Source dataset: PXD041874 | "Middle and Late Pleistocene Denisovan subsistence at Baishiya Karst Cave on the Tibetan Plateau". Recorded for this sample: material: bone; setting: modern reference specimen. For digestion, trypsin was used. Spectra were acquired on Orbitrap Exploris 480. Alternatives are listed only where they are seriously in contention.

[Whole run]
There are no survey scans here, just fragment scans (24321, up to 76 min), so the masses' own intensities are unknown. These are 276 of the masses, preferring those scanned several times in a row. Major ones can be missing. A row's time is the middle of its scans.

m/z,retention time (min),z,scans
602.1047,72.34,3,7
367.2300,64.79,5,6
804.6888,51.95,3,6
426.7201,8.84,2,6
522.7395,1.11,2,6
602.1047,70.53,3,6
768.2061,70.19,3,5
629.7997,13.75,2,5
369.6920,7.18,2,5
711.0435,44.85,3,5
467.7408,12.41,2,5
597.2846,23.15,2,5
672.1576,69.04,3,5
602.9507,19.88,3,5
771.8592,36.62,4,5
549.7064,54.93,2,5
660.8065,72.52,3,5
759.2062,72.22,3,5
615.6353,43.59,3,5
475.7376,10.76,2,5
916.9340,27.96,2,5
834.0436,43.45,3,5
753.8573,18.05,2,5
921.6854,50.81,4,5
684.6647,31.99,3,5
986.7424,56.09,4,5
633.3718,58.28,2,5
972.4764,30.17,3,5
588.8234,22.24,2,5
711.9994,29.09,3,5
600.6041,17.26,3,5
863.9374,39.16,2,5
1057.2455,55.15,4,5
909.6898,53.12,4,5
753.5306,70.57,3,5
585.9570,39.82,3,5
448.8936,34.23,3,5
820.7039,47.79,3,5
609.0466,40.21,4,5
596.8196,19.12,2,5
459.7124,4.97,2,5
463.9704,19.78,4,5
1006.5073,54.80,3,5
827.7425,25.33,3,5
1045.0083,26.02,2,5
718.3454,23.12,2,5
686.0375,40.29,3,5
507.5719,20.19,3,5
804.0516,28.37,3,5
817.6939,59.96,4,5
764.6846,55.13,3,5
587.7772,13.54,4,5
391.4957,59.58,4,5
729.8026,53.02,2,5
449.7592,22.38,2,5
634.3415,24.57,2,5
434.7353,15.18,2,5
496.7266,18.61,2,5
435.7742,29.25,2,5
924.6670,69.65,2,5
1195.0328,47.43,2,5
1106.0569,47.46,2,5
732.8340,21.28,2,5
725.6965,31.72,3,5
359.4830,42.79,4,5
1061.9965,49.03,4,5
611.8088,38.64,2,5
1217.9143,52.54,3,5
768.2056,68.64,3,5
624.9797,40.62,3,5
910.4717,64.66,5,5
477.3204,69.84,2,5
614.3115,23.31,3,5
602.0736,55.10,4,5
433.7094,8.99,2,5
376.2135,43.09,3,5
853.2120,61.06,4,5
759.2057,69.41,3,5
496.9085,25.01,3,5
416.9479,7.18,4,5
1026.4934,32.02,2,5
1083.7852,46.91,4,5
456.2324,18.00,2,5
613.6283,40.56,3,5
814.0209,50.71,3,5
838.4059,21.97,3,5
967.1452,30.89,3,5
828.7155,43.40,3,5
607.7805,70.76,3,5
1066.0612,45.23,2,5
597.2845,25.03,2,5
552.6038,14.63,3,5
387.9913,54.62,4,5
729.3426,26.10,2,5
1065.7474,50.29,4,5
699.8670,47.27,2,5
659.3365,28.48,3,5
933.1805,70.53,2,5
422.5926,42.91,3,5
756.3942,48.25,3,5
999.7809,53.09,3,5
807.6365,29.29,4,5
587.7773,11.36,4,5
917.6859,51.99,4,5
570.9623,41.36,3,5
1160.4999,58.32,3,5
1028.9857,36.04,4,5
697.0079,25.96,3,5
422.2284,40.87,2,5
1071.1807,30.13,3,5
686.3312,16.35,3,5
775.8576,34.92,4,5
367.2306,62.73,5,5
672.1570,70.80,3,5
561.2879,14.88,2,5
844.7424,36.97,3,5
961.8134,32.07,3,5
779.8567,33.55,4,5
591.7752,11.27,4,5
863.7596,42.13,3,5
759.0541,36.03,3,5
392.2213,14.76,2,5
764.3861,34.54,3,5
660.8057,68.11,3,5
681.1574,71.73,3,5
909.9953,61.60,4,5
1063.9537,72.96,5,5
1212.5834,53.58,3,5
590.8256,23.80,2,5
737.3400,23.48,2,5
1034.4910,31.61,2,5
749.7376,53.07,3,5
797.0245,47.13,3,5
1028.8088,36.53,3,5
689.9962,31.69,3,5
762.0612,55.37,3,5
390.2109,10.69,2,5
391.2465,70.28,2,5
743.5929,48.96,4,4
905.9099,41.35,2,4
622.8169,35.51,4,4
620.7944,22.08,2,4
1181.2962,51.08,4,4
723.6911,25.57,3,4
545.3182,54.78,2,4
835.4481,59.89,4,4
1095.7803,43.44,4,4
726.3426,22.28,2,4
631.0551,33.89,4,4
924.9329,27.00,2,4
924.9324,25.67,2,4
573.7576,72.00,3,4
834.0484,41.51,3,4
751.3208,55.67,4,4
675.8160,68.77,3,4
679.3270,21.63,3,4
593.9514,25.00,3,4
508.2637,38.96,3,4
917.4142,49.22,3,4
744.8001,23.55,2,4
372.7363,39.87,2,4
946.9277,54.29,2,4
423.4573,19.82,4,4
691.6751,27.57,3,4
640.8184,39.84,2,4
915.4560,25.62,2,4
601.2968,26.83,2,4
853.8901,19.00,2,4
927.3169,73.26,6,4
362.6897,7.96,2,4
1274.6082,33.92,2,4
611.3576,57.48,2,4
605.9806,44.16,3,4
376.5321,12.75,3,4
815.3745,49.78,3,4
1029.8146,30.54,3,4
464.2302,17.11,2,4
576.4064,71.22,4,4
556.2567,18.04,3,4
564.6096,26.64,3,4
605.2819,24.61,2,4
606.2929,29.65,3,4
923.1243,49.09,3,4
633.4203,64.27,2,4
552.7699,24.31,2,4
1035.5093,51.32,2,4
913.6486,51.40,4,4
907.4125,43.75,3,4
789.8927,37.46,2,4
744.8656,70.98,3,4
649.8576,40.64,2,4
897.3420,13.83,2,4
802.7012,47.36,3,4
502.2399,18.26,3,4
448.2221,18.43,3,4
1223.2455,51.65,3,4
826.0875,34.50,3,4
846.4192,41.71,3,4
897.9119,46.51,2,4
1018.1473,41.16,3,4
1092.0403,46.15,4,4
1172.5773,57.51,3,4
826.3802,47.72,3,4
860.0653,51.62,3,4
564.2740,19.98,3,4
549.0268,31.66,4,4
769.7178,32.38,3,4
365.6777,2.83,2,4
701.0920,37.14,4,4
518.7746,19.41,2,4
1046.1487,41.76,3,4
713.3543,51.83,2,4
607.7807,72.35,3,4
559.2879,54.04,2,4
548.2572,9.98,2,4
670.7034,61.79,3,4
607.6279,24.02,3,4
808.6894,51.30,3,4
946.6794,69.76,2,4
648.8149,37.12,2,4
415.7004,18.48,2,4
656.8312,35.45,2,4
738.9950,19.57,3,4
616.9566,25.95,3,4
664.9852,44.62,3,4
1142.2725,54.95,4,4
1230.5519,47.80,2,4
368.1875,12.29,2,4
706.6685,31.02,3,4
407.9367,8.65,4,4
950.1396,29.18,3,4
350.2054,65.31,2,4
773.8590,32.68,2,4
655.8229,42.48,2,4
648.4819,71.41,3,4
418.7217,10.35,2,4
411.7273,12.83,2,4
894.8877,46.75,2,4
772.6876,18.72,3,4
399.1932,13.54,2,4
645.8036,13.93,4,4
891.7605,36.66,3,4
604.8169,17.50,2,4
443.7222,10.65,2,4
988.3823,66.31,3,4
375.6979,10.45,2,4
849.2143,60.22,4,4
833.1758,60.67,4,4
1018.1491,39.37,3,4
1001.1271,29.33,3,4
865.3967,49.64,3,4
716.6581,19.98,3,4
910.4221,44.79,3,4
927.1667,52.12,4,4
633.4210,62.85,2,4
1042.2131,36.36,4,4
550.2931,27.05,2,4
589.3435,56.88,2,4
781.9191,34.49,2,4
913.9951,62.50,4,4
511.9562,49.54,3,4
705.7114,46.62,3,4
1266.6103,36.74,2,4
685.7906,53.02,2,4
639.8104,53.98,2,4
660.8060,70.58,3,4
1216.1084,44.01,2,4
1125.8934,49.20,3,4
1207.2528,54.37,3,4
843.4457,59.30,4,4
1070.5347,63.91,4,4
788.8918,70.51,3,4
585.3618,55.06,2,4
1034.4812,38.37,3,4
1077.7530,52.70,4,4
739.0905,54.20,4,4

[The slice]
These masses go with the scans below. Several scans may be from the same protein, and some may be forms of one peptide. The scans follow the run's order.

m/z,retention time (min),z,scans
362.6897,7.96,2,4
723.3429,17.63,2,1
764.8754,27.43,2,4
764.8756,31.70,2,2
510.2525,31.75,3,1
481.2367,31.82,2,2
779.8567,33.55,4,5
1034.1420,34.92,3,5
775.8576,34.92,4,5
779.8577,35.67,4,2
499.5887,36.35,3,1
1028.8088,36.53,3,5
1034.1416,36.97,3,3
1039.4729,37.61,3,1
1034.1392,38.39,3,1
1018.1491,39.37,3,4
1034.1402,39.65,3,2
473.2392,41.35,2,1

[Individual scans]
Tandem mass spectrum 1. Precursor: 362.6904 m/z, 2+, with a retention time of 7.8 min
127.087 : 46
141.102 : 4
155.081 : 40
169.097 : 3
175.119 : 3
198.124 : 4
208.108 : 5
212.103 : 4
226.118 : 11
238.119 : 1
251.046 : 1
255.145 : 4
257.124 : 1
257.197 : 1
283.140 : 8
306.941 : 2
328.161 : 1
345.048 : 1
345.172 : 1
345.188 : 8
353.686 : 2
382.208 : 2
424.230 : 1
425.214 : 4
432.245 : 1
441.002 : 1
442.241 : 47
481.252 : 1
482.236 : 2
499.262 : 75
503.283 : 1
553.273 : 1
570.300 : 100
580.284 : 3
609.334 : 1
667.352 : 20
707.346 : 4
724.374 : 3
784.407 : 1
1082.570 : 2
Putative peptide: GPAGPP[+15.9949]GR
Confidence: 75%
Peak identities:
a2: 127.087
PA-CO internal: 141.102
b2: 155.081
PA internal: 169.097
y1: 175.119
a3: 198.124
b3-H2O: 208.108
b3: 226.118
a4: 255.145
b4: 283.140
y3-NH3: 328.161
y3: 345.188
precursor-H2O++: 353.686
y4-H2O: 424.230
y4-NH3: 425.214
y4: 442.241
y5-NH3: 482.236
y5: 499.262
y6-NH3: 553.273
y6: 570.300
y7: 667.352
precursor: 724.374

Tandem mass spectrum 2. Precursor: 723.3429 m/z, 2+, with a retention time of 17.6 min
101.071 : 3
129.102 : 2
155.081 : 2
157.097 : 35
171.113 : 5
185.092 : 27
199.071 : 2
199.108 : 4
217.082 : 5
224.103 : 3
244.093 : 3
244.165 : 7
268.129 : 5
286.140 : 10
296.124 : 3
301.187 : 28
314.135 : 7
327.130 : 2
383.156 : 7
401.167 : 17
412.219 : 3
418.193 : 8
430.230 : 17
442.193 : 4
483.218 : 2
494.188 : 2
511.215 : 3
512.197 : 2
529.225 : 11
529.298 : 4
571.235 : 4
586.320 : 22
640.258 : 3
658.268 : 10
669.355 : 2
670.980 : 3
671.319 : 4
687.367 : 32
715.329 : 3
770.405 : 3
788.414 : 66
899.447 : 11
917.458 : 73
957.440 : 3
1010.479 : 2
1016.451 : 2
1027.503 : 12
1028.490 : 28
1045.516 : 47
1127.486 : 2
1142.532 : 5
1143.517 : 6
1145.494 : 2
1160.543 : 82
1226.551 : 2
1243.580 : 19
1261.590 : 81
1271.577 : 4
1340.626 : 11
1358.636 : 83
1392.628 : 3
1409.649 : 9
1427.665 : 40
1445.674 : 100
Putative peptide: SPTDQETTGVEGPK
Confidence: 99%
Peak identities:
Q immonium: 101.071
y1-H2O: 129.102
GP internal: 155.081
a2: 157.097
PT-CO internal: 171.113
b2: 185.092
TD-H2O internal: 199.071
PT internal: 199.108
TD internal: 217.082
DQ internal: 244.093
y2: 244.165
b3-H2O: 268.129
b3: 286.140
PTD-H2O internal: 296.124
y3: 301.187
PTD internal: 314.135
b4-H2O: 383.156
b4: 401.167
y4-H2O: 412.219
y4: 430.230
PTDQ internal: 442.193
b5-H2O: 511.215
b5-NH3: 512.197
b5: 529.225
y5: 529.298
PTDQE internal: 571.235
y6: 586.320
b6-H2O: 640.258
b6: 658.268
y7-H2O: 669.355
y13-NH3++: 671.319
y7: 687.367
y8-H2O: 770.405
y8: 788.414
y9-H2O: 899.447
y9: 917.458
b10: 1016.451
y10-H2O: 1027.503
y10-NH3: 1028.490
y10: 1045.516
b11-H2O: 1127.486
y11-H2O: 1142.532
y11-NH3: 1143.517
b11: 1145.494
y11: 1160.543
y12-H2O: 1243.580
y12: 1261.590
y13-H2O: 1340.626
y13: 1358.636
precursor: 1445.674

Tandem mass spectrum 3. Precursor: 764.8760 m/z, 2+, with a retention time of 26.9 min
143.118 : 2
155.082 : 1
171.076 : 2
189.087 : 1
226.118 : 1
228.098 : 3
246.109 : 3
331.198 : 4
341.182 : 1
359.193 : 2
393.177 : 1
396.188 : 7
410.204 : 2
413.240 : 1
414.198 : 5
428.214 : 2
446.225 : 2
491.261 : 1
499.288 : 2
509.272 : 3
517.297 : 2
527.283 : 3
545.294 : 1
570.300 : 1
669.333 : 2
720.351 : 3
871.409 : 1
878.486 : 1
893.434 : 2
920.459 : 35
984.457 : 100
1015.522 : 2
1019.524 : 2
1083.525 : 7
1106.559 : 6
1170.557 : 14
Putative peptide: STGISVP[+15.9949]GPM[+15.9949]GPSGPR
Confidence: 30%
Alternatives: STGISVP[+15.9949]GP[+15.9949]MGPSGPR (prob. 10%)
Peak identities, taking the likeliest candidate:
GP internal: 155.082
b2-H2O: 171.076
b2: 189.087
b3-H2O: 228.098
b3: 246.109
a4: 331.198
b4-H2O: 341.182
b4: 359.193
ISVP[+15.9949] internal: 413.240
b5-H2O: 428.214
b5: 446.225
a6: 517.297
b6-H2O: 527.283
b6: 545.294
y6: 570.300
y9: 871.409
y10-CH4SO: 920.459
y10: 984.457
y11-CH4SO: 1019.524
y11: 1083.525
y12-CH4SO: 1106.559
y12: 1170.557

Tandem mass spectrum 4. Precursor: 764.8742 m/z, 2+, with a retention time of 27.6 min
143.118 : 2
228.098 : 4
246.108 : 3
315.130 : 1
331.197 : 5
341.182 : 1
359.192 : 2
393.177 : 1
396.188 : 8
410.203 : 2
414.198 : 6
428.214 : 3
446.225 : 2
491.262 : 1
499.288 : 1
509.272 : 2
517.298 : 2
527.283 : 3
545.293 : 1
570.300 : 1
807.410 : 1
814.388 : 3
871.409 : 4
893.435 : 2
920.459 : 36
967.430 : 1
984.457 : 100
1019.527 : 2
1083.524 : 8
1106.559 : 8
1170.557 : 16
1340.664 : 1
Putative peptide: STGISVP[+15.9949]GPM[+15.9949]GPSGPR
Confidence: 65%
Alternatives: STGISVP[+15.9949]GP[+15.9949]MGPSGPR (prob. 20%)
Peak identities, taking the likeliest candidate:
b3-H2O: 228.098
b3: 246.108
a4: 331.197
b4-H2O: 341.182
b4: 359.192
b5-H2O: 428.214
b5: 446.225
a6: 517.298
b6-H2O: 527.283
b6: 545.293
y6: 570.300
y9-CH4SO: 807.410
y8: 814.388
y9: 871.409
y10-CH4SO: 920.459
y10-NH3: 967.430
y10: 984.457
y11-CH4SO: 1019.527
y11: 1083.524
y12-CH4SO: 1106.559
y12: 1170.557
y14: 1340.664

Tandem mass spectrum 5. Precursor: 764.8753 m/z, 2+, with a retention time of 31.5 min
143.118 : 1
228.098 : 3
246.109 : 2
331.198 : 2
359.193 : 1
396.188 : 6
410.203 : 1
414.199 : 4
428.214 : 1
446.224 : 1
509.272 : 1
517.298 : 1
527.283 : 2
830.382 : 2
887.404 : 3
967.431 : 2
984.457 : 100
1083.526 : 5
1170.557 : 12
Putative peptide: STGISVPGP[+15.9949]M[+15.9949]GPSGPR
Confidence: 10%
Alternatives: STGISVPGPM[+15.9949]GP[+15.9949]SGPR (prob. 10%); STGISVPGPM[+15.9949]GPSGP[+15.9949]R (prob. 10%)
Peak identities, taking the likeliest candidate:
b3-H2O: 228.098
b3: 246.109
a4: 331.198
b4: 359.193
b5-H2O: 428.214
b5: 446.224
b6-H2O: 527.283
y8: 830.382
y9: 887.404
y10-NH3: 967.431
y10: 984.457
y11: 1083.526
y12: 1170.557

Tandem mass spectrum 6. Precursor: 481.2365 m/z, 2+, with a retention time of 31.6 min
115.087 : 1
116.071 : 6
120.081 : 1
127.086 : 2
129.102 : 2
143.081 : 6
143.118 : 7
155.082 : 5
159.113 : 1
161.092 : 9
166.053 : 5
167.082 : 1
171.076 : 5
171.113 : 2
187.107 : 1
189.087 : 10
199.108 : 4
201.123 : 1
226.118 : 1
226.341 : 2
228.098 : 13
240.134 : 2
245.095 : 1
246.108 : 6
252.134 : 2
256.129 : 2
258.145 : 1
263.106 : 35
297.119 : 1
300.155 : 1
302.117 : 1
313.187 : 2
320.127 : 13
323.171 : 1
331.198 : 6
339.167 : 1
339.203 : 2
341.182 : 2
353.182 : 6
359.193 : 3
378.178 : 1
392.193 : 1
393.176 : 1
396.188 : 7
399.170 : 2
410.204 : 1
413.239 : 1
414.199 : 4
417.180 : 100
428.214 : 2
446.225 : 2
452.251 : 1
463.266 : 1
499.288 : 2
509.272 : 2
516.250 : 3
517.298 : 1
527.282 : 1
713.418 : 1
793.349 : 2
Putative peptide: STGISVPGPM[+15.9949]
Confidence: 98%
Peak identities:
PG-CO internal: 127.086
GI-CO internal: 143.118
PG internal: 155.082
SV-CO internal: 159.113
a2: 161.092
y1: 166.053
b2-H2O: 171.076
GI internal: 171.113
SV internal: 187.107
b2: 189.087
y2-CH4SO: 199.108
IS internal: 201.123
b3-H2O: 228.098
GIS-H2O internal: 240.134
y2-H2O: 245.095
b3: 246.108
PGP internal: 252.134
y3-CH4SO: 256.129
GIS internal: 258.145
y2: 263.106
y3-H2O: 302.117
y3: 320.127
a4: 331.198
b4-H2O: 341.182
y4-CH4SO: 353.182
b4: 359.193
y4-H2O: 399.170
y4: 417.180
b5-H2O: 428.214
b5: 446.225
y5-CH4SO: 452.251
y5: 516.250
b6-H2O: 527.282

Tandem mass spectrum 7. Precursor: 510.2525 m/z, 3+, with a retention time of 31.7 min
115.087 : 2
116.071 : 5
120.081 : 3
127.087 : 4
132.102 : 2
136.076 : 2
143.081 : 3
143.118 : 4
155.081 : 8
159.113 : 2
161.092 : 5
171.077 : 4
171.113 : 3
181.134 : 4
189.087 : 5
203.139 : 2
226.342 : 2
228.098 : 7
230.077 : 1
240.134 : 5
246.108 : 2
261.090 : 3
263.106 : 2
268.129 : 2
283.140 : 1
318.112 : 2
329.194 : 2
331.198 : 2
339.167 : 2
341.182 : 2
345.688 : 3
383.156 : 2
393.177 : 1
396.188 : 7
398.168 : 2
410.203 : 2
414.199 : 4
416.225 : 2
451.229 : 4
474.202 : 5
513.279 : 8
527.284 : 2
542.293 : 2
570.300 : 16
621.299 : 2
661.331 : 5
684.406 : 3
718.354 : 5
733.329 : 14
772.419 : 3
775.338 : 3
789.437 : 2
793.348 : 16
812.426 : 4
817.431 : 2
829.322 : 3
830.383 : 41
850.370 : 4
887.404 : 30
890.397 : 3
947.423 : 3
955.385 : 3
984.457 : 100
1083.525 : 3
Relative to scan 6, this peptide measures about 567.28 Da heavier. Shared peaks include that scan's b2 and b3. Shifted by that mass: that scan's y1 to 733.329 (y7 here), y2 to 830.383 (y8 here), y3 to 887.404 (y9 here), y4 to 984.457 (y10 here), y5 to 1083.525 (y11 here).
Putative peptide: STGISVPGPM[+31.9898]GPSGPR
Confidence: 90%
Peak identities:
PG-CO internal: 127.087
GI-CO internal: 143.118
PG internal: 155.081
a2: 161.092
b2-H2O: 171.077
GI internal: 171.113
b2: 189.087
b3-H2O: 228.098
b3: 246.108
PM[+31.9898] internal: 261.090
GPM[+31.9898] internal: 318.112
y3: 329.194
PSGP internal: 339.167
b4-H2O: 341.182
y4: 416.225
y5: 513.279
b6-H2O: 527.284
y6: 570.300
y7: 733.329
y8: 830.383
y9: 887.404
y10: 984.457
y11: 1083.525

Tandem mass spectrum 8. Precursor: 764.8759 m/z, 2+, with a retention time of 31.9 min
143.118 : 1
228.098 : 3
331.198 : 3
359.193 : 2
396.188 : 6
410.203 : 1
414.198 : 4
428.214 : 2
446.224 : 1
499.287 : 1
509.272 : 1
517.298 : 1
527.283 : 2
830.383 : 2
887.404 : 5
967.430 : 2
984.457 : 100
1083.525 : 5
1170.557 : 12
Putative peptide: STGISVPGPM[+31.9898]GPSGPR
Confidence: 35%
Peak identities:
b3-H2O: 228.098
a4: 331.198
b4: 359.193
b5-H2O: 428.214
b5: 446.224
b6-H2O: 527.283
y8: 830.383
y9: 887.404
y10-NH3: 967.430
y10: 984.457
y11: 1083.525
y12: 1170.557

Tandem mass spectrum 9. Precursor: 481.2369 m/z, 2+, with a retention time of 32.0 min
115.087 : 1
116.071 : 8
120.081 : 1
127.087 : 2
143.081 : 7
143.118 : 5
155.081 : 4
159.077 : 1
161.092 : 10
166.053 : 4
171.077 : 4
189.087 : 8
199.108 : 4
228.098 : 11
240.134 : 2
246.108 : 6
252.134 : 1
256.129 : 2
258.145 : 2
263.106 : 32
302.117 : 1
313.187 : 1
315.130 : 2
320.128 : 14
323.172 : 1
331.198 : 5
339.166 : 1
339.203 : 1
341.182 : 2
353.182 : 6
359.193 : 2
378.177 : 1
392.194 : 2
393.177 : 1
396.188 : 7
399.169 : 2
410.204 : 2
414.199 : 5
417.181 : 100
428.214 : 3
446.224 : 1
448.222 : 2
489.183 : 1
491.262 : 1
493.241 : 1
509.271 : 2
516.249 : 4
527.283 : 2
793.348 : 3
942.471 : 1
The same precursor as scan 6 and at about the same time. Shared peaks include scan 6's b3, b4, b5, y1, y2, y3, y4 and y5.
Putative peptide: STGISVPGPM[+15.9949]
Confidence: 98%
Peak identities:
PG-CO internal: 127.087
PG internal: 155.081
TG internal: 159.077
a2: 161.092
y1: 166.053
b2-H2O: 171.077
b2: 189.087
y2-CH4SO: 199.108
b3-H2O: 228.098
GIS-H2O internal: 240.134
b3: 246.108
PGP internal: 252.134
y3-CH4SO: 256.129
GIS internal: 258.145
y2: 263.106
y3-H2O: 302.117
y3: 320.128
a4: 331.198
b4-H2O: 341.182
y4-CH4SO: 353.182
b4: 359.193
y4-H2O: 399.169
y4: 417.181
b5-H2O: 428.214
b5: 446.224
y5: 516.249
b6-H2O: 527.283

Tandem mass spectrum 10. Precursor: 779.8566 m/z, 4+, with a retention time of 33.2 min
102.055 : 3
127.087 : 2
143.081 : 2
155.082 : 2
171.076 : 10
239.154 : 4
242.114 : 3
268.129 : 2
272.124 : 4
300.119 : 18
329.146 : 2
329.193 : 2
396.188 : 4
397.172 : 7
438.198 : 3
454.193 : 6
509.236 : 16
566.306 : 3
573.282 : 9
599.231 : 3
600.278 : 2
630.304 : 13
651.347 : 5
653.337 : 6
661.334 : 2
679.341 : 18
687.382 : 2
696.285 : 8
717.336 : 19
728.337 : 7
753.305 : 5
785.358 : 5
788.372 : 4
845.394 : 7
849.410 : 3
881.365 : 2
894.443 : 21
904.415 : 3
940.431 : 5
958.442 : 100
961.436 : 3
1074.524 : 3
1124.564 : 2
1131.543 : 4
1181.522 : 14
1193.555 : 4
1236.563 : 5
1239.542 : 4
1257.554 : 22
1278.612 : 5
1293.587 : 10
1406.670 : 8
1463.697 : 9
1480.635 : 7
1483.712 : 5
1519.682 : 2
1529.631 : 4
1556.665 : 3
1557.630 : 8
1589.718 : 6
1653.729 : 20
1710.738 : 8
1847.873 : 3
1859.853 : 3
Putative peptide: GLP[+15.9949]GPP[+15.9949]GAP[+15.9949]GPQGFQGPP[+15.9949]GEP[+15.9949]GEP[+15.9949]GASGPM[+15.9949]GPR
Confidence: 45%
Alternatives: GLP[+15.9949]GPP[+15.9949]GAP[+15.9949]GPQGFQGPP[+15.9949]GEP[+15.9949]GEP[+15.9949]GASGP[+15.9949]MGPR (prob. 15%)
Peak identities, taking the likeliest candidate:
E immonium: 102.055
GP-CO internal: 127.087
P[+15.9949]G-CO internal: 143.081
GP internal: 155.082
P[+15.9949]G internal: 171.076
P[+15.9949]GA internal: 242.114
P[+15.9949]GP internal: 268.129
P[+15.9949]GE internal: 300.119
P[+15.9949]GAS internal: 329.146
y3: 329.193
P[+15.9949]GPQ internal: 396.188
PP[+15.9949]GE internal: 397.172
P[+15.9949]GPP[+15.9949]G internal: 438.198
P[+15.9949]GPP[+15.9949]GA internal: 509.236
y6-CH4SO: 566.306
y5: 573.282
P[+15.9949]GEP[+15.9949]GE internal: 599.231
P[+15.9949]GPQGF internal: 600.278
y6: 630.304
a8: 651.347
y7-CH4SO: 653.337
b8-H2O: 661.334
b8: 679.341
y7: 717.336
y8: 788.372
y9: 845.394
b10: 849.410
y10-CH4SO: 894.443
y10-H2O: 940.431
y10: 958.442
b12: 1074.524
b13: 1131.543
y13-CH4SO: 1193.555
y13-H2O: 1239.542
y13: 1257.554
b14: 1278.612
b15: 1406.670
b16: 1463.697
y16: 1556.665
y17-CH4SO: 1589.718
y17: 1653.729
y18: 1710.738
b20: 1859.853

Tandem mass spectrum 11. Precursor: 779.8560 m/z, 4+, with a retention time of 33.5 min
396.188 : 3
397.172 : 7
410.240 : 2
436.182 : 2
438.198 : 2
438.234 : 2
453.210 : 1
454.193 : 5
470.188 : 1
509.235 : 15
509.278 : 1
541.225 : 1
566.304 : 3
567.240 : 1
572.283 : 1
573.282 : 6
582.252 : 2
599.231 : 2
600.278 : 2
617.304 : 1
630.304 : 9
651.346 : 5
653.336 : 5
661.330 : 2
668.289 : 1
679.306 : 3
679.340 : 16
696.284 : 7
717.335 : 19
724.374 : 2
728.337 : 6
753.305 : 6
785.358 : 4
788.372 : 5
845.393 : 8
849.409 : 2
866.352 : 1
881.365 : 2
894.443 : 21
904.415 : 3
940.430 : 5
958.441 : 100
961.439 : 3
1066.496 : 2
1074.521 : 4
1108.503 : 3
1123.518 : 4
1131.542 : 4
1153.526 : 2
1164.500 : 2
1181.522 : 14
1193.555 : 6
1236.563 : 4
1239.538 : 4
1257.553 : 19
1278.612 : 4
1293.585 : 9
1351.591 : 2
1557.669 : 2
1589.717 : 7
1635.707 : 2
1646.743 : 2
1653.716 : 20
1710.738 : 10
Putative peptide: GLP[+15.9949]GPP[+15.9949]GAP[+15.9949]GPQGFQGPP[+15.9949]GEP[+15.9949]GEP[+15.9949]GASGPM[+15.9949]GPR
Confidence: 35%
Peak identities:
P[+15.9949]GPQ internal: 396.188
PP[+15.9949]GE internal: 397.172
a5: 410.240
P[+15.9949]GPP[+15.9949]G internal: 438.198
b5: 438.234
P[+15.9949]GPQG internal: 453.210
P[+15.9949]GEP[+15.9949]G internal: 470.188
P[+15.9949]GPP[+15.9949]GA internal: 509.235
P[+15.9949]GEP[+15.9949]GA internal: 541.225
y6-CH4SO: 566.304
PP[+15.9949]GEP[+15.9949]G internal: 567.240
y5: 573.282
P[+15.9949]GEP[+15.9949]GE internal: 599.231
P[+15.9949]GPQGF internal: 600.278
y6: 630.304
a8: 651.346
y7-CH4SO: 653.336
b8-H2O: 661.330
b8: 679.340
y7: 717.335
y8-CH4SO: 724.374
y8: 788.372
y9: 845.393
b10: 849.409
y10-CH4SO: 894.443
y10-H2O: 940.430
y10: 958.441
b12: 1074.521
b13: 1131.542
y13-CH4SO: 1193.555
y13-H2O: 1239.538
y13: 1257.553
b14: 1278.612
y17-CH4SO: 1589.717
y17-H2O: 1635.707
y18-CH4SO: 1646.743
y17: 1653.716
y18: 1710.738

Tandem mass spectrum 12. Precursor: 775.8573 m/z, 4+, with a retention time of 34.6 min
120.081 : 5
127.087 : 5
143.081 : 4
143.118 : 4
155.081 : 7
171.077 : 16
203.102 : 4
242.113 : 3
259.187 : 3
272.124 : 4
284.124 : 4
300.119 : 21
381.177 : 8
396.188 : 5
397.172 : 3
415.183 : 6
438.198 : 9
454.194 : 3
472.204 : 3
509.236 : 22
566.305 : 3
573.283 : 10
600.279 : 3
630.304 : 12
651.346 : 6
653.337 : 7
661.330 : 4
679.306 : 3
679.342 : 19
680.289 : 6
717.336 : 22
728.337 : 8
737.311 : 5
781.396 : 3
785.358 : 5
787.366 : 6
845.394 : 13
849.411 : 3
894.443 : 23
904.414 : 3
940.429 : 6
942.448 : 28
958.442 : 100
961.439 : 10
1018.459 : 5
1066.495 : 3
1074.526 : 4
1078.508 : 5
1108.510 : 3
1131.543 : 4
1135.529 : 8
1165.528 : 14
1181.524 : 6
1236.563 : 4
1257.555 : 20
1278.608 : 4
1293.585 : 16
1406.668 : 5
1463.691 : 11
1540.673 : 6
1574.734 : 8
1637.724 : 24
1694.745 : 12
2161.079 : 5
Putative peptide: GLP[+15.9949]GPP[+15.9949]GAP[+15.9949]GPQGFQGPPGEP[+15.9949]GEP[+15.9949]GASGP[+15.9949]MGPR
Confidence: 40%
Peak identities:
F immonium: 120.081
GP-CO internal: 127.087
P[+15.9949]G-CO internal: 143.081
a2: 143.118
GP internal: 155.081
P[+15.9949]G internal: 171.077
P[+15.9949]GA internal: 242.113
PGE internal: 284.124
GEP[+15.9949] internal: 300.119
P[+15.9949]GPP[+15.9949] internal: 381.177
P[+15.9949]GPQ internal: 396.188
PGEP[+15.9949] internal: 397.172
P[+15.9949]GPP[+15.9949]G internal: 438.198
PGEP[+15.9949]G internal: 454.194
P[+15.9949]GPP[+15.9949]GA internal: 509.236
y5: 573.283
P[+15.9949]GPQGF internal: 600.279
y6: 630.304
a8: 651.346
b8-H2O: 661.330
b8: 679.342
y7: 717.336
y9: 845.394
b10: 849.411
y10-H2O: 940.429
y10: 958.442
b12: 1074.526
b13: 1131.543
y13: 1257.555
b14: 1278.608
b15: 1406.668
b16: 1463.691
y16: 1540.673
y17: 1637.724
y18: 1694.745

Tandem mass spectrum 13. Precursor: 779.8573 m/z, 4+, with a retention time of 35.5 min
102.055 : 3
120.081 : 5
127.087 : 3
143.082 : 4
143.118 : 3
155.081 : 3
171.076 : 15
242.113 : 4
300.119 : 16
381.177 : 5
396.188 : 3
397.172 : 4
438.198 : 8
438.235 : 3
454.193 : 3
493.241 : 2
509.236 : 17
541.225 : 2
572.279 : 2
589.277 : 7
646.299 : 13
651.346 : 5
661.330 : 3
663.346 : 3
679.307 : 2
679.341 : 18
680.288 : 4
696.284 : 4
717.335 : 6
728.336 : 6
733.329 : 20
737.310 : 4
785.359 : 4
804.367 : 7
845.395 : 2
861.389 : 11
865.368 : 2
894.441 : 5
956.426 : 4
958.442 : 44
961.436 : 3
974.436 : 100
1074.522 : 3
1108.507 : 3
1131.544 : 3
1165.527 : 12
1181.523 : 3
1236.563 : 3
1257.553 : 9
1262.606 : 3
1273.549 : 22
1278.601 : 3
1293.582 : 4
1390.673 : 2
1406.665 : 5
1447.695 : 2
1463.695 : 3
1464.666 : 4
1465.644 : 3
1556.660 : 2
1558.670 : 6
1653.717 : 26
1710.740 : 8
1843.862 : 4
Putative peptide: GLP[+15.9949]GPP[+15.9949]GAP[+15.9949]GPQGFQGPPGEP[+15.9949]GEP[+15.9949]GASGP[+15.9949]M[+15.9949]GPR
Confidence: 15%
Alternatives: GLP[+15.9949]GPP[+15.9949]GAP[+15.9949]GPQGFQGPPGEP[+15.9949]GEP[+15.9949]GASGPM[+15.9949]GP[+15.9949]R (prob. 15%)
Peak identities, taking the likeliest candidate:
E immonium: 102.055
F immonium: 120.081
GP-CO internal: 127.087
P[+15.9949]G-CO internal: 143.082
a2: 143.118
GP internal: 155.081
P[+15.9949]G internal: 171.076
P[+15.9949]GA internal: 242.113
GEP[+15.9949] internal: 300.119
P[+15.9949]GPP[+15.9949] internal: 381.177
P[+15.9949]GPQ internal: 396.188
PGEP[+15.9949] internal: 397.172
P[+15.9949]GPP[+15.9949]G internal: 438.198
b5: 438.235
PGEP[+15.9949]G internal: 454.193
P[+15.9949]GPP[+15.9949]GA internal: 509.236
P[+15.9949]GEP[+15.9949]GA internal: 541.225
y5: 589.277
y6: 646.299
a8: 651.346
b8-H2O: 661.330
b8: 679.341
y7: 733.329
y8: 804.367
y9: 861.389
y10-H2O: 956.426
y10: 974.436
b12: 1074.522
b13: 1131.544
y13: 1273.549
b14: 1278.601
b15: 1406.665
b16: 1463.695
y16: 1556.660
y17: 1653.717
y18: 1710.740
b20: 1843.862

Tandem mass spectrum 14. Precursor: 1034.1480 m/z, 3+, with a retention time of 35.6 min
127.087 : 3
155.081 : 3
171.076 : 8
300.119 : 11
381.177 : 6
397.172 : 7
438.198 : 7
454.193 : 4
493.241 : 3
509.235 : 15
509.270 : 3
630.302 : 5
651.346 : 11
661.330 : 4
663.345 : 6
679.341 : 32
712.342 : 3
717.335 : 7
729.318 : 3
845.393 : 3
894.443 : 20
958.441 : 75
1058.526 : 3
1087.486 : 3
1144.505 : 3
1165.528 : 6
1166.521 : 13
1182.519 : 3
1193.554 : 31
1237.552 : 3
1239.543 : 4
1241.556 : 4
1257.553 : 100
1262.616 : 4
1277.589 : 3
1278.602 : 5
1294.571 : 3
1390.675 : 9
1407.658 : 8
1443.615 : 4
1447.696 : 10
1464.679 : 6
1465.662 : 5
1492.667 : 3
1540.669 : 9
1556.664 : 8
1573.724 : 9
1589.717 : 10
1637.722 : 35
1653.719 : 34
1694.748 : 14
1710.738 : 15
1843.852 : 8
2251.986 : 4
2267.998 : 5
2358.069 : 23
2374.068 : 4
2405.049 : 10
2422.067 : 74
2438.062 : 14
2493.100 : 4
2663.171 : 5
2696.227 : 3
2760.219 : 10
Putative peptide: GLP[+15.9949]GPP[+15.9949]GAPGPQGFQGPP[+15.9949]GEP[+15.9949]GEP[+15.9949]GASGPM[+15.9949]GPR
Confidence: 35%
Peak identities:
GP-CO internal: 127.087
GP internal: 155.081
P[+15.9949]G internal: 171.076
P[+15.9949]GE internal: 300.119
P[+15.9949]GPP[+15.9949] internal: 381.177
PP[+15.9949]GE internal: 397.172
P[+15.9949]GPP[+15.9949]G internal: 438.198
PP[+15.9949]GAPG internal: 493.241
P[+15.9949]GPP[+15.9949]GA internal: 509.235
y6: 630.302
a8: 651.346
b8-H2O: 661.330
b8: 679.341
y7: 717.335
y9: 845.393
y10-CH4SO: 894.443
y10: 958.441
b12: 1058.526
y11: 1087.486
y12: 1144.505
y13-CH4SO: 1193.554
y13-H2O: 1239.543
y13: 1257.553
b14: 1262.616
b15: 1390.675
y15: 1443.615
b16: 1447.696
y31++: 1465.662
y16-CH4SO: 1492.667
y16: 1556.664
y17-CH4SO: 1589.717
y17: 1653.719
y18: 1710.738
b20: 1843.852
y23: 2267.998
y25-CH4SO: 2358.069
y25-NH3: 2405.049
y25: 2422.067
y26: 2493.100
y28: 2663.171
y29-CH4SO: 2696.227
y29: 2760.219

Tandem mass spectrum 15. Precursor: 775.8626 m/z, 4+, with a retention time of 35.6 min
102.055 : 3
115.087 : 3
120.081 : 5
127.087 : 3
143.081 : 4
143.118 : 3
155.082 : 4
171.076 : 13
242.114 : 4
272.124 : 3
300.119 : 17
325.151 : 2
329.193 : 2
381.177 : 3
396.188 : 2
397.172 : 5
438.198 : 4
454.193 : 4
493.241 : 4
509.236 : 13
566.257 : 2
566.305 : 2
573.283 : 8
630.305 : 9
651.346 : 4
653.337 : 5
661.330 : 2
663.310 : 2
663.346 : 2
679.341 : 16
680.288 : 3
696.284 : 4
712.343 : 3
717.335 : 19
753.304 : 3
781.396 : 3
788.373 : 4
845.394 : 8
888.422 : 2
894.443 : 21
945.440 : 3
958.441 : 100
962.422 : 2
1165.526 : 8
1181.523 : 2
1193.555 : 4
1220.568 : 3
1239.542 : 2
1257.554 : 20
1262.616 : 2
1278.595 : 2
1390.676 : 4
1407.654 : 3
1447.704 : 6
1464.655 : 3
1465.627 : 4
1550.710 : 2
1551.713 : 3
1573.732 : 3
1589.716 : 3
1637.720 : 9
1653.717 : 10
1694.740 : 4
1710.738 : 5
Putative peptide: GLP[+15.9949]GPP[+15.9949]GAPGPQGFQGPP[+15.9949]GEP[+15.9949]GEP[+15.9949]GASGPM[+15.9949]GPR
Confidence: 35%
Peak identities:
E immonium: 102.055
F immonium: 120.081
GP-CO internal: 127.087
P[+15.9949]G-CO internal: 143.081
a2: 143.118
GP internal: 155.082
P[+15.9949]G internal: 171.076
P[+15.9949]GA internal: 242.114
P[+15.9949]GE internal: 300.119
GPP[+15.9949]G internal: 325.151
y3: 329.193
P[+15.9949]GPP[+15.9949] internal: 381.177
QGPP[+15.9949] internal: 396.188
PP[+15.9949]GE internal: 397.172
P[+15.9949]GPP[+15.9949]G internal: 438.198
PP[+15.9949]GAPG internal: 493.241
P[+15.9949]GPP[+15.9949]GA internal: 509.236
y6-CH4SO: 566.305
y5: 573.283
y6: 630.305
a8: 651.346
y7-CH4SO: 653.337
b8-H2O: 661.330
b8: 679.341
y7: 717.335
y9-CH4SO: 781.396
y8: 788.373
y9: 845.394
y10-CH4SO: 894.443
y10: 958.441
y13-CH4SO: 1193.555
y13-H2O: 1239.542
y13: 1257.554
b14: 1262.616
b15: 1390.676
b16: 1447.704
precursor++: 1550.710
y17-CH4SO: 1589.716
y17: 1653.717
y18: 1710.738

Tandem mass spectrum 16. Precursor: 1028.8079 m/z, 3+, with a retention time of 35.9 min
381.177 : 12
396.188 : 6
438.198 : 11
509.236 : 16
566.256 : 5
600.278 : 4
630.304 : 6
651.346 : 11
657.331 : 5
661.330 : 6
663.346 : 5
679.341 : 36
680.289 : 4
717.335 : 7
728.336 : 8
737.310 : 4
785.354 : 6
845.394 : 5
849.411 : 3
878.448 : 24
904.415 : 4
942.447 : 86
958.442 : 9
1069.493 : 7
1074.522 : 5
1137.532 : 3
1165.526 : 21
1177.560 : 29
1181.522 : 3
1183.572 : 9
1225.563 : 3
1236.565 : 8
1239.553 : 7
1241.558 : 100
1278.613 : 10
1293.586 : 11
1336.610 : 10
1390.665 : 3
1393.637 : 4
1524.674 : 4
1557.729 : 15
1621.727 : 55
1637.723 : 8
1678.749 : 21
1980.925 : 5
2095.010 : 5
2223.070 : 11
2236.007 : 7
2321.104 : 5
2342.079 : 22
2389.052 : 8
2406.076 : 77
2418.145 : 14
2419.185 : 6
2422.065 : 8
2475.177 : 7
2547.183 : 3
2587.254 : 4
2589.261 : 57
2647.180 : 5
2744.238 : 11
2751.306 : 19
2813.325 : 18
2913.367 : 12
Putative peptide: GLP[+15.9949]GPP[+15.9949]GAP[+15.9949]GPQGFQGPPGEP[+15.9949]GEPGASGPM[+15.9949]GPR
Confidence: 20%
Alternatives: GLP[+15.9949]GPP[+15.9949]GAP[+15.9949]GPQGFQGPPGEP[+15.9949]GEPGASGP[+15.9949]MGPR (prob. 10%); GLP[+15.9949]GPP[+15.9949]GAP[+15.9949]GPQGFQGPPGEP[+15.9949]GEPGASGPMGP[+15.9949]R (prob. 10%)
Peak identities, taking the likeliest candidate:
P[+15.9949]GPP[+15.9949] internal: 381.177
P[+15.9949]GPQ internal: 396.188
P[+15.9949]GPP[+15.9949]G internal: 438.198
P[+15.9949]GPP[+15.9949]GA internal: 509.236
P[+15.9949]GPQGF internal: 600.278
y6: 630.304
a8: 651.346
b8-H2O: 661.330
b8: 679.341
y7: 717.335
y9: 845.394
b10: 849.411
y10-CH4SO: 878.448
y10: 942.447
b12: 1074.522
y13-CH4SO: 1177.560
y13: 1241.558
b14: 1278.613
y16: 1524.674
y17-CH4SO: 1557.729
y17: 1621.727
y18: 1678.749
y23: 2236.007
y25-CH4SO: 2342.079
y25-NH3: 2389.052
y25: 2406.076
y28: 2647.180
y29: 2744.238

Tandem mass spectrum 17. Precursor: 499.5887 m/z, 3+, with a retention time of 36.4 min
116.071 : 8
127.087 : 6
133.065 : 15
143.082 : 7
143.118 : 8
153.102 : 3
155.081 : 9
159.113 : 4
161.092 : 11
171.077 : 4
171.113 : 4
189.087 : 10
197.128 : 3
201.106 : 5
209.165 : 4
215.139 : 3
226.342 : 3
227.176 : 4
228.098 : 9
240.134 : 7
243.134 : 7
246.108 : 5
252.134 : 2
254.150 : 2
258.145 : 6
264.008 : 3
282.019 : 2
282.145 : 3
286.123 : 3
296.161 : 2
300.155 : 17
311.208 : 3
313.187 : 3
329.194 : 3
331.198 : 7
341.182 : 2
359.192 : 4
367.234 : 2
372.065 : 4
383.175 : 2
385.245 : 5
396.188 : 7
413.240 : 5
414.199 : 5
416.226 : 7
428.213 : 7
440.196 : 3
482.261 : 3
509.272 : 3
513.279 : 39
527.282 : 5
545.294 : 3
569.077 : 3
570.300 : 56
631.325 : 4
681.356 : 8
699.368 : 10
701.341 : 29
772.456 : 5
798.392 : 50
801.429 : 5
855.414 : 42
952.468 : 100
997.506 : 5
Relative to scan 7, this peptide measures about 31.99 Da lighter. Recurring here: that scan's b2, b3, y3, y4, y5 and y6. Moved by the same mass: that scan's y7 to 701.341, y8 to 798.392, y9 to 855.414, y10 to 952.468.
Putative peptide: STGISVPGPMGPSGPR
Confidence: 99%
Peak identities:
PG-CO internal: 127.087
GI-CO internal: 143.118
PG internal: 155.081
a2: 161.092
b2-H2O: 171.077
GI internal: 171.113
b2: 189.087
VP internal: 197.128
b3-H2O: 228.098
GIS-H2O internal: 240.134
b3: 246.108
PGP internal: 252.134
VPG internal: 254.150
GIS internal: 258.145
GPM internal: 286.123
y3: 329.194
a4: 331.198
b4-H2O: 341.182
b4: 359.192
PGPM internal: 383.175
y4: 416.226
y9++: 428.213
PGPMG internal: 440.196
y5: 513.279
b6-H2O: 527.282
b6: 545.294
y6: 570.300
b8-H2O: 681.356
b8: 699.368
y7: 701.341
y8: 798.392
y9: 855.414
y10: 952.468

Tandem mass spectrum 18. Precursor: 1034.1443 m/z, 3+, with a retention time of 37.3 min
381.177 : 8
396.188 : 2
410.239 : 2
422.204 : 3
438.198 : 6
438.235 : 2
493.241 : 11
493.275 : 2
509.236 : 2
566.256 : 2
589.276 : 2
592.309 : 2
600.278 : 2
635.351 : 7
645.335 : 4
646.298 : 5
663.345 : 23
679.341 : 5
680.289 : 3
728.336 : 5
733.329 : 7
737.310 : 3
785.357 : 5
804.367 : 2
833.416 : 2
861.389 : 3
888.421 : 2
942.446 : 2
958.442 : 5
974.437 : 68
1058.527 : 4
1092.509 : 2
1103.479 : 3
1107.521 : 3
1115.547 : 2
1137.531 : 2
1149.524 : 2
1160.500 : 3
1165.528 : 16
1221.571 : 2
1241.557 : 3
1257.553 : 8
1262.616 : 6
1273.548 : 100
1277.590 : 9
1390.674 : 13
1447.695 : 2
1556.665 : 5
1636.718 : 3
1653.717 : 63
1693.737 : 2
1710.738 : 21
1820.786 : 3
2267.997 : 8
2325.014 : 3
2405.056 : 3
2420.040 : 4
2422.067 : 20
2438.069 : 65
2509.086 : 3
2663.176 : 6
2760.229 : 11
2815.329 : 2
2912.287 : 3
Putative peptide: GLP[+15.9949]GPPGAP[+15.9949]GPQGFQGPPGEP[+15.9949]GEP[+15.9949]GASGP[+15.9949]M[+15.9949]GPR
Confidence: 70%
Peak identities:
PPGE internal: 381.177
P[+15.9949]GPQ internal: 396.188
a5: 410.239
P[+15.9949]GPPG internal: 422.204
b5: 438.235
P[+15.9949]GPPGA internal: 493.241
y5: 589.276
b7: 592.309
P[+15.9949]GPQGF internal: 600.278
a8: 635.351
b8-H2O: 645.335
y6: 646.298
b8: 663.345
y7: 733.329
y8: 804.367
b10: 833.416
y9: 861.389
y10: 974.437
b12: 1058.527
y11: 1103.479
b13: 1115.547
y12: 1160.500
b14: 1262.616
y13: 1273.548
b15: 1390.674
b16: 1447.695
y16: 1556.665
y17: 1653.717
y18: 1710.738
y19-H2O: 1820.786
y23: 2267.997
y24: 2325.014
y25-H2O: 2420.040
y25: 2438.069
y26: 2509.086
y28: 2663.176
y29: 2760.229
y31-H2O: 2912.287

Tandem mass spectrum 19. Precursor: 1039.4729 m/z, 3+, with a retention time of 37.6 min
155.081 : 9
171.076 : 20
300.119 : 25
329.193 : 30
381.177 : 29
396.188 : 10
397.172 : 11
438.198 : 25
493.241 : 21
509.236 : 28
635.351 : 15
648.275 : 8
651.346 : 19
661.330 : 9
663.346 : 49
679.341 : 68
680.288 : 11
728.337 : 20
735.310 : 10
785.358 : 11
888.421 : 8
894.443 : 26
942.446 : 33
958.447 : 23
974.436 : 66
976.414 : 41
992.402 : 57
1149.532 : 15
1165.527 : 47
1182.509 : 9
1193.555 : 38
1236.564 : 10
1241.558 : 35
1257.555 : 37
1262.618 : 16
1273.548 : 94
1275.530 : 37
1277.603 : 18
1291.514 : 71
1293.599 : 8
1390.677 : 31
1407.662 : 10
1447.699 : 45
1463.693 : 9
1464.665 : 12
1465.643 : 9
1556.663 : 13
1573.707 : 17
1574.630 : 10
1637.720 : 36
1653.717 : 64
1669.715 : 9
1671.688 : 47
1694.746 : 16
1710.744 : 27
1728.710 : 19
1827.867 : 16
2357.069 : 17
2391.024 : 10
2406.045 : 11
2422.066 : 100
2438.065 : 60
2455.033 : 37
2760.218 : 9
Putative peptide: GLP[+15.9949]GPP[+15.9949]GAPGPQGFQGP[+15.9949]P[+15.9949]GEP[+15.9949]GEP[+15.9949]GASGPM[+15.9949]GPR
Confidence: 10%
Alternatives: GLP[+15.9949]GPP[+15.9949]GAPGPQGFQGPP[+15.9949]GEP[+15.9949]GEP[+15.9949]GASGP[+15.9949]M[+15.9949]GPR (prob. 5%); GLP[+15.9949]GPP[+15.9949]GAP[+15.9949]GPQGFQGPPGEP[+15.9949]GEP[+15.9949]GASGP[+15.9949]M[+15.9949]GPR (prob. 5%); GLP[+15.9949]GPP[+15.9949]GAPGPQGFQGP[+15.9949]PGEP[+15.9949]GEP[+15.9949]GASGP[+15.9949]M[+15.9949]GPR (prob. 5%)
Peak identities, taking the likeliest candidate:
P[+15.9949]GE internal: 300.119
y3: 329.193
P[+15.9949]GPP[+15.9949] internal: 381.177
P[+15.9949]GAPG internal: 396.188
P[+15.9949]GPP[+15.9949]G internal: 438.198
PP[+15.9949]GAPG internal: 493.241
P[+15.9949]GPP[+15.9949]GA internal: 509.236
a8: 651.346
b8-H2O: 661.330
b8: 679.341
y10-CH4SO: 894.443
y10: 958.447
y13-CH4SO: 1193.555
y13: 1257.555
b14: 1262.618
b15: 1390.677
b16: 1447.699
y16: 1556.663
y17: 1669.715
y25: 2438.065

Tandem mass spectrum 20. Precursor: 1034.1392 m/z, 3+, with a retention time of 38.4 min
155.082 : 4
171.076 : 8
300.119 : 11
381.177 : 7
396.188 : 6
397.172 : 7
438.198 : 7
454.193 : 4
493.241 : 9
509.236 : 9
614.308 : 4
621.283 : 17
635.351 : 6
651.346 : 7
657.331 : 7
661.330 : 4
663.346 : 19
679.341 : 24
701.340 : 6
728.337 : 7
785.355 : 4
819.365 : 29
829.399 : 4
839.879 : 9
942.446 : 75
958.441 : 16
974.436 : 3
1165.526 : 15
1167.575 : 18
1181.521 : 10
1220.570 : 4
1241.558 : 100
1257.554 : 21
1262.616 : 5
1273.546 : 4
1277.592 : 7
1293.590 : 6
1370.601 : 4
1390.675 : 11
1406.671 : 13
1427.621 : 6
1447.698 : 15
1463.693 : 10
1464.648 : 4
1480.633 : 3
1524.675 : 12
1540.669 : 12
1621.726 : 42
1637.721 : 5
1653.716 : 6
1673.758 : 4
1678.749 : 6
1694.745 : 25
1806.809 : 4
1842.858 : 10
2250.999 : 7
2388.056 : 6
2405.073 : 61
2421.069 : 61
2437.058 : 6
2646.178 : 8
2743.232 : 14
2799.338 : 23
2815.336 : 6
Putative peptide: GLP[+15.9949]GPP[+15.9949]GAP[+15.9949]GPQGFQGPP[+15.9949]GEP[+15.9949]GEP[+15.9949]GASGPMGPR
Confidence: 35%
Peak identities:
GP internal: 155.082
P[+15.9949]G internal: 171.076
P[+15.9949]GE internal: 300.119
P[+15.9949]GPP[+15.9949] internal: 381.177
P[+15.9949]GPQ internal: 396.188
PP[+15.9949]GE internal: 397.172
P[+15.9949]GPP[+15.9949]G internal: 438.198
P[+15.9949]GPP[+15.9949]GA internal: 509.236
y6: 614.308
y13++: 621.283
a8: 651.346
b8-H2O: 661.330
b8: 679.341
y7: 701.340
y17++: 819.365
y9: 829.399
y10: 942.446
y13: 1241.558
y14: 1370.601
b15: 1406.671
y15: 1427.621
b16: 1463.693
y16: 1540.669
y17: 1637.721
y18: 1694.745

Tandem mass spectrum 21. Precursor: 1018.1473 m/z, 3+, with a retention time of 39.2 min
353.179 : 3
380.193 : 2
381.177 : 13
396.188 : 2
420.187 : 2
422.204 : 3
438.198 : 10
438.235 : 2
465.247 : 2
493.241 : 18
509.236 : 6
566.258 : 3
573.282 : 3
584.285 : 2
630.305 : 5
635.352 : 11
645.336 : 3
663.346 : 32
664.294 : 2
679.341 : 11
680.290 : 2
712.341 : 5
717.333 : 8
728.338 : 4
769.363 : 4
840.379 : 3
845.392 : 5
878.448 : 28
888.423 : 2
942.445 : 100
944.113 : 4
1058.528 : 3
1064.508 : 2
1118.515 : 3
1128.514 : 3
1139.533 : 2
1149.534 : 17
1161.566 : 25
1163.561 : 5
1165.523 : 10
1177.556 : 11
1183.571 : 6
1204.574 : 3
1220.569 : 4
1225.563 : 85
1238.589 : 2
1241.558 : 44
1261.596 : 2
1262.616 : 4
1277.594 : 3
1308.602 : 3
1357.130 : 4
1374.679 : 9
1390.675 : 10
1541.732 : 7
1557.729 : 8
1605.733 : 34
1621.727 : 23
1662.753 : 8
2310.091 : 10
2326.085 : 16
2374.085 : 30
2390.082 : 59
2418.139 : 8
Putative peptide: GLP[+15.9949]GPPGAP[+15.9949]GPQGFQGPPGEPGEPGASGPM[+15.9949]GPR
Confidence: 25%
Alternatives: GLP[+15.9949]GPPGAPGP[+15.9949]QGFQGPPGEPGEPGASGPM[+15.9949]GPR (prob. 5%)
Peak identities, taking the likeliest candidate:
QGPP internal: 380.193
PPGE internal: 381.177
P[+15.9949]GPQ internal: 396.188
P[+15.9949]GPPG internal: 422.204
PGEPG internal: 438.198
b5: 438.235
P[+15.9949]GPPGA internal: 493.241
PGEPGA internal: 509.236
y5: 573.282
y6: 630.305
a8: 635.352
b8-H2O: 645.336
b8: 663.346
y7: 717.333
y9: 845.392
y10-CH4SO: 878.448
y10: 942.445
b12: 1058.528
y12-CH4SO: 1064.508
y12: 1128.514
y13-CH4SO: 1161.566
y13: 1225.563
b14: 1262.616
b15: 1390.675
y17-CH4SO: 1541.732
y17: 1605.733
y18: 1662.753
y25-CH4SO: 2326.085
y25: 2390.082

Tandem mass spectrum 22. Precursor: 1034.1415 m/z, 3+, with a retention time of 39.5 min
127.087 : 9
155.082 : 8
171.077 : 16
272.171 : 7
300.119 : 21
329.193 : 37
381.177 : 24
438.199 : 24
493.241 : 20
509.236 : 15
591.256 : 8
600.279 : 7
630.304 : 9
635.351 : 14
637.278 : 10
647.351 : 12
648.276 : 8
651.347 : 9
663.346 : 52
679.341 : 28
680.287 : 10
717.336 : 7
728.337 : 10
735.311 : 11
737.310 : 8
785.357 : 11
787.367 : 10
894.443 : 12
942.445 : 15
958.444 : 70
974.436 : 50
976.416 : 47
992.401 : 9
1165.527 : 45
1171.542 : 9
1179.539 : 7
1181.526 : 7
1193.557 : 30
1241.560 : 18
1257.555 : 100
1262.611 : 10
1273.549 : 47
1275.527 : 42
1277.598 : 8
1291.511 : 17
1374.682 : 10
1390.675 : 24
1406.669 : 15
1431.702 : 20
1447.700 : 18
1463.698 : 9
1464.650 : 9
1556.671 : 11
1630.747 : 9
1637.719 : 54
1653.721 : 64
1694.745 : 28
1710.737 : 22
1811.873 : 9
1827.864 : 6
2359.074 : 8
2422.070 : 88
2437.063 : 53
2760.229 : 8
Putative peptide: GLP[+15.9949]GPP[+15.9949]GAPGPQGFQGPP[+15.9949]GEP[+15.9949]GEP[+15.9949]GASGPM[+15.9949]GPR
Confidence: 10%
Alternatives: GLP[+15.9949]GPP[+15.9949]GAPGPQGFQGPP[+15.9949]GEP[+15.9949]GEP[+15.9949]GASGP[+15.9949]MGPR (prob. 10%); GLP[+15.9949]GPPGAP[+15.9949]GPQGFQGPP[+15.9949]GEP[+15.9949]GEP[+15.9949]GASGPM[+15.9949]GPR (prob. 5%); GLPGPP[+15.9949]GAP[+15.9949]GPQGFQGPP[+15.9949]GEP[+15.9949]GEP[+15.9949]GASGPM[+15.9949]GPR (prob. 5%)
Peak identities, taking the likeliest candidate:
y2: 272.171
P[+15.9949]GE internal: 300.119
y3: 329.193
P[+15.9949]GPP[+15.9949] internal: 381.177
P[+15.9949]GPP[+15.9949]G internal: 438.199
PP[+15.9949]GAPG internal: 493.241
P[+15.9949]GPP[+15.9949]GA internal: 509.236
y6: 630.304
a8: 651.347
b8: 679.341
y7: 717.336
y10-CH4SO: 894.443
y10: 958.444
y13-CH4SO: 1193.557
y13: 1257.555
b14: 1262.611
b15: 1390.675
b16: 1447.700
y16: 1556.671
y17: 1653.721
y18: 1710.737
y25: 2422.070
y29: 2760.229

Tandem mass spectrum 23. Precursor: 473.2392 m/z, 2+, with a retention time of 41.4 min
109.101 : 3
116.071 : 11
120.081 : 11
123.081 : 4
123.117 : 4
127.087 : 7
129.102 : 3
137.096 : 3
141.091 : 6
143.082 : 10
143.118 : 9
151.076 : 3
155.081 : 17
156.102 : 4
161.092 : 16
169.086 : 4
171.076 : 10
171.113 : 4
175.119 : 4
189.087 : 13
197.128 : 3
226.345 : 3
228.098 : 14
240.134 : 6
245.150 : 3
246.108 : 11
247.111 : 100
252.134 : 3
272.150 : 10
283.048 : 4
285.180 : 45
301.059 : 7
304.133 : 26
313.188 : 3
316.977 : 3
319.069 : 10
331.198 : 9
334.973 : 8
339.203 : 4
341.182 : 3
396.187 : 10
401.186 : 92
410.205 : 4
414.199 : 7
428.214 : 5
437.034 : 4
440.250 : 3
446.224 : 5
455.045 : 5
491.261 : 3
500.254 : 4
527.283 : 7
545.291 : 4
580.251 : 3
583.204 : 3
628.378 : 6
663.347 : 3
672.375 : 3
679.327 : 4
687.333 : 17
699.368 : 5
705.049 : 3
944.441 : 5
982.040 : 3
Relative to scan 6, the neutral mass is about 15.99 Da lighter. Recurring here: that scan's b2, b3 and b5. Shifted by that mass: scan 6's y2 to 247.111, y3 to 304.133, y4 to 401.186, y5 to 500.254.
Putative peptide: STGISVPGPM
Confidence: 99%
Peak identities:
PG-CO internal: 127.087
GI-CO internal: 143.118
PG internal: 155.081
a2: 161.092
b2-H2O: 171.076
GI internal: 171.113
b2: 189.087
VP internal: 197.128
b3-H2O: 228.098
b3: 246.108
y2: 247.111
PGP internal: 252.134
y3: 304.133
b4-H2O: 341.182
y4: 401.186
b5-H2O: 428.214
b5: 446.224
y5: 500.254
b6-H2O: 527.283
b6: 545.291
b8: 699.368

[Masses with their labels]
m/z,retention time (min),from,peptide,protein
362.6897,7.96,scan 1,GPAGPP[+15.9949]GR (uncertain),"COL1A1, if the peptide is right"
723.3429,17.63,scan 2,SPTDQETTGVEGPK,COL1A1
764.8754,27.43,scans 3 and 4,STGISVP[+15.9949]GPM[+15.9949]GPSGPR (site uncertain),COL1A1
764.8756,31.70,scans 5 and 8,STGISVPGPM[+31.9898]GPSGPR (only a guess),"COL1A1, if the peptide is right"
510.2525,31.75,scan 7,STGISVPGPM[+31.9898]GPSGPR,COL1A1
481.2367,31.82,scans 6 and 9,STGISVPGPM[+15.9949],COL1A1
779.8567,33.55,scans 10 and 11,GLP[+15.9949]GPP[+15.9949]GAP[+15.9949]GPQGFQGPP[+15.9949]GEP[+15.9949]GEP[+15.9949]GASGPM[+15.9949]GPR (only a guess),"COL1A1, if the peptide is right"
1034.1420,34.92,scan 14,GLP[+15.9949]GPP[+15.9949]GAPGPQGFQGPP[+15.9949]GEP[+15.9949]GEP[+15.9949]GASGPM[+15.9949]GPR (only a guess),"COL1A1, if the peptide is right"
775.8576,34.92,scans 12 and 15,GLP[+15.9949]GPP[+15.9949]GAP[+15.9949]GPQGFQGPPGEP[+15.9949]GEP[+15.9949]GASGP[+15.9949]MGPR (only a guess),"COL1A1, if the peptide is right"
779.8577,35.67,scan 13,GLP[+15.9949]GPP[+15.9949]GAP[+15.9949]GPQGFQGPPGEP[+15.9949]GEP[+15.9949]GASGP[+15.9949]M[+15.9949]GPR (only a guess),"COL1A1, if the peptide is right"
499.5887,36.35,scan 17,STGISVPGPMGPSGPR,COL1A1
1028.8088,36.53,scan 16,GLP[+15.9949]GPP[+15.9949]GAP[+15.9949]GPQGFQGPPGEP[+15.9949]GEPGASGPM[+15.9949]GPR (only a guess),"COL1A1, if the peptide is right"
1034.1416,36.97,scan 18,GLP[+15.9949]GPPGAP[+15.9949]GPQGFQGPPGEP[+15.9949]GEP[+15.9949]GASGP[+15.9949]M[+15.9949]GPR (uncertain),"COL1A1, if the peptide is right"
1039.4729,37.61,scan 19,GLP[+15.9949]GPP[+15.9949]GAPGPQGFQGP[+15.9949]P[+15.9949]GEP[+15.9949]GEP[+15.9949]GASGPM[+15.9949]GPR (only a guess),"COL1A1, if the peptide is right"
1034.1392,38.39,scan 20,GLP[+15.9949]GPP[+15.9949]GAP[+15.9949]GPQGFQGPP[+15.9949]GEP[+15.9949]GEP[+15.9949]GASGPMGPR (only a guess),"COL1A1, if the peptide is right"
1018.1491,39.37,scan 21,GLP[+15.9949]GPPGAP[+15.9949]GPQGFQGPPGEPGEPGASGPM[+15.9949]GPR (only a guess),"COL1A1, if the peptide is right"
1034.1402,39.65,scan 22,GLP[+15.9949]GPP[+15.9949]GAPGPQGFQGPP[+15.9949]GEP[+15.9949]GEP[+15.9949]GASGPM[+15.9949]GPR (only a guess),"COL1A1, if the peptide is right"
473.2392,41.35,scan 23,STGISVPGPM,COL1A1

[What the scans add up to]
- Scans 2, 4, 6, 7, 9, 17 and 23: 3 peptides of Collagen type I alpha 1 chain (COL1A1, A0A8C6G482, Moschus moschiferus). These scans cover residues 101-114 and 171-186 of its 1463 residues. Scans 1, 3, 5, 8, 10, 11, 12, 13, 14, 15, 16, 18, 19, 20, 21 and 22 may belong here too.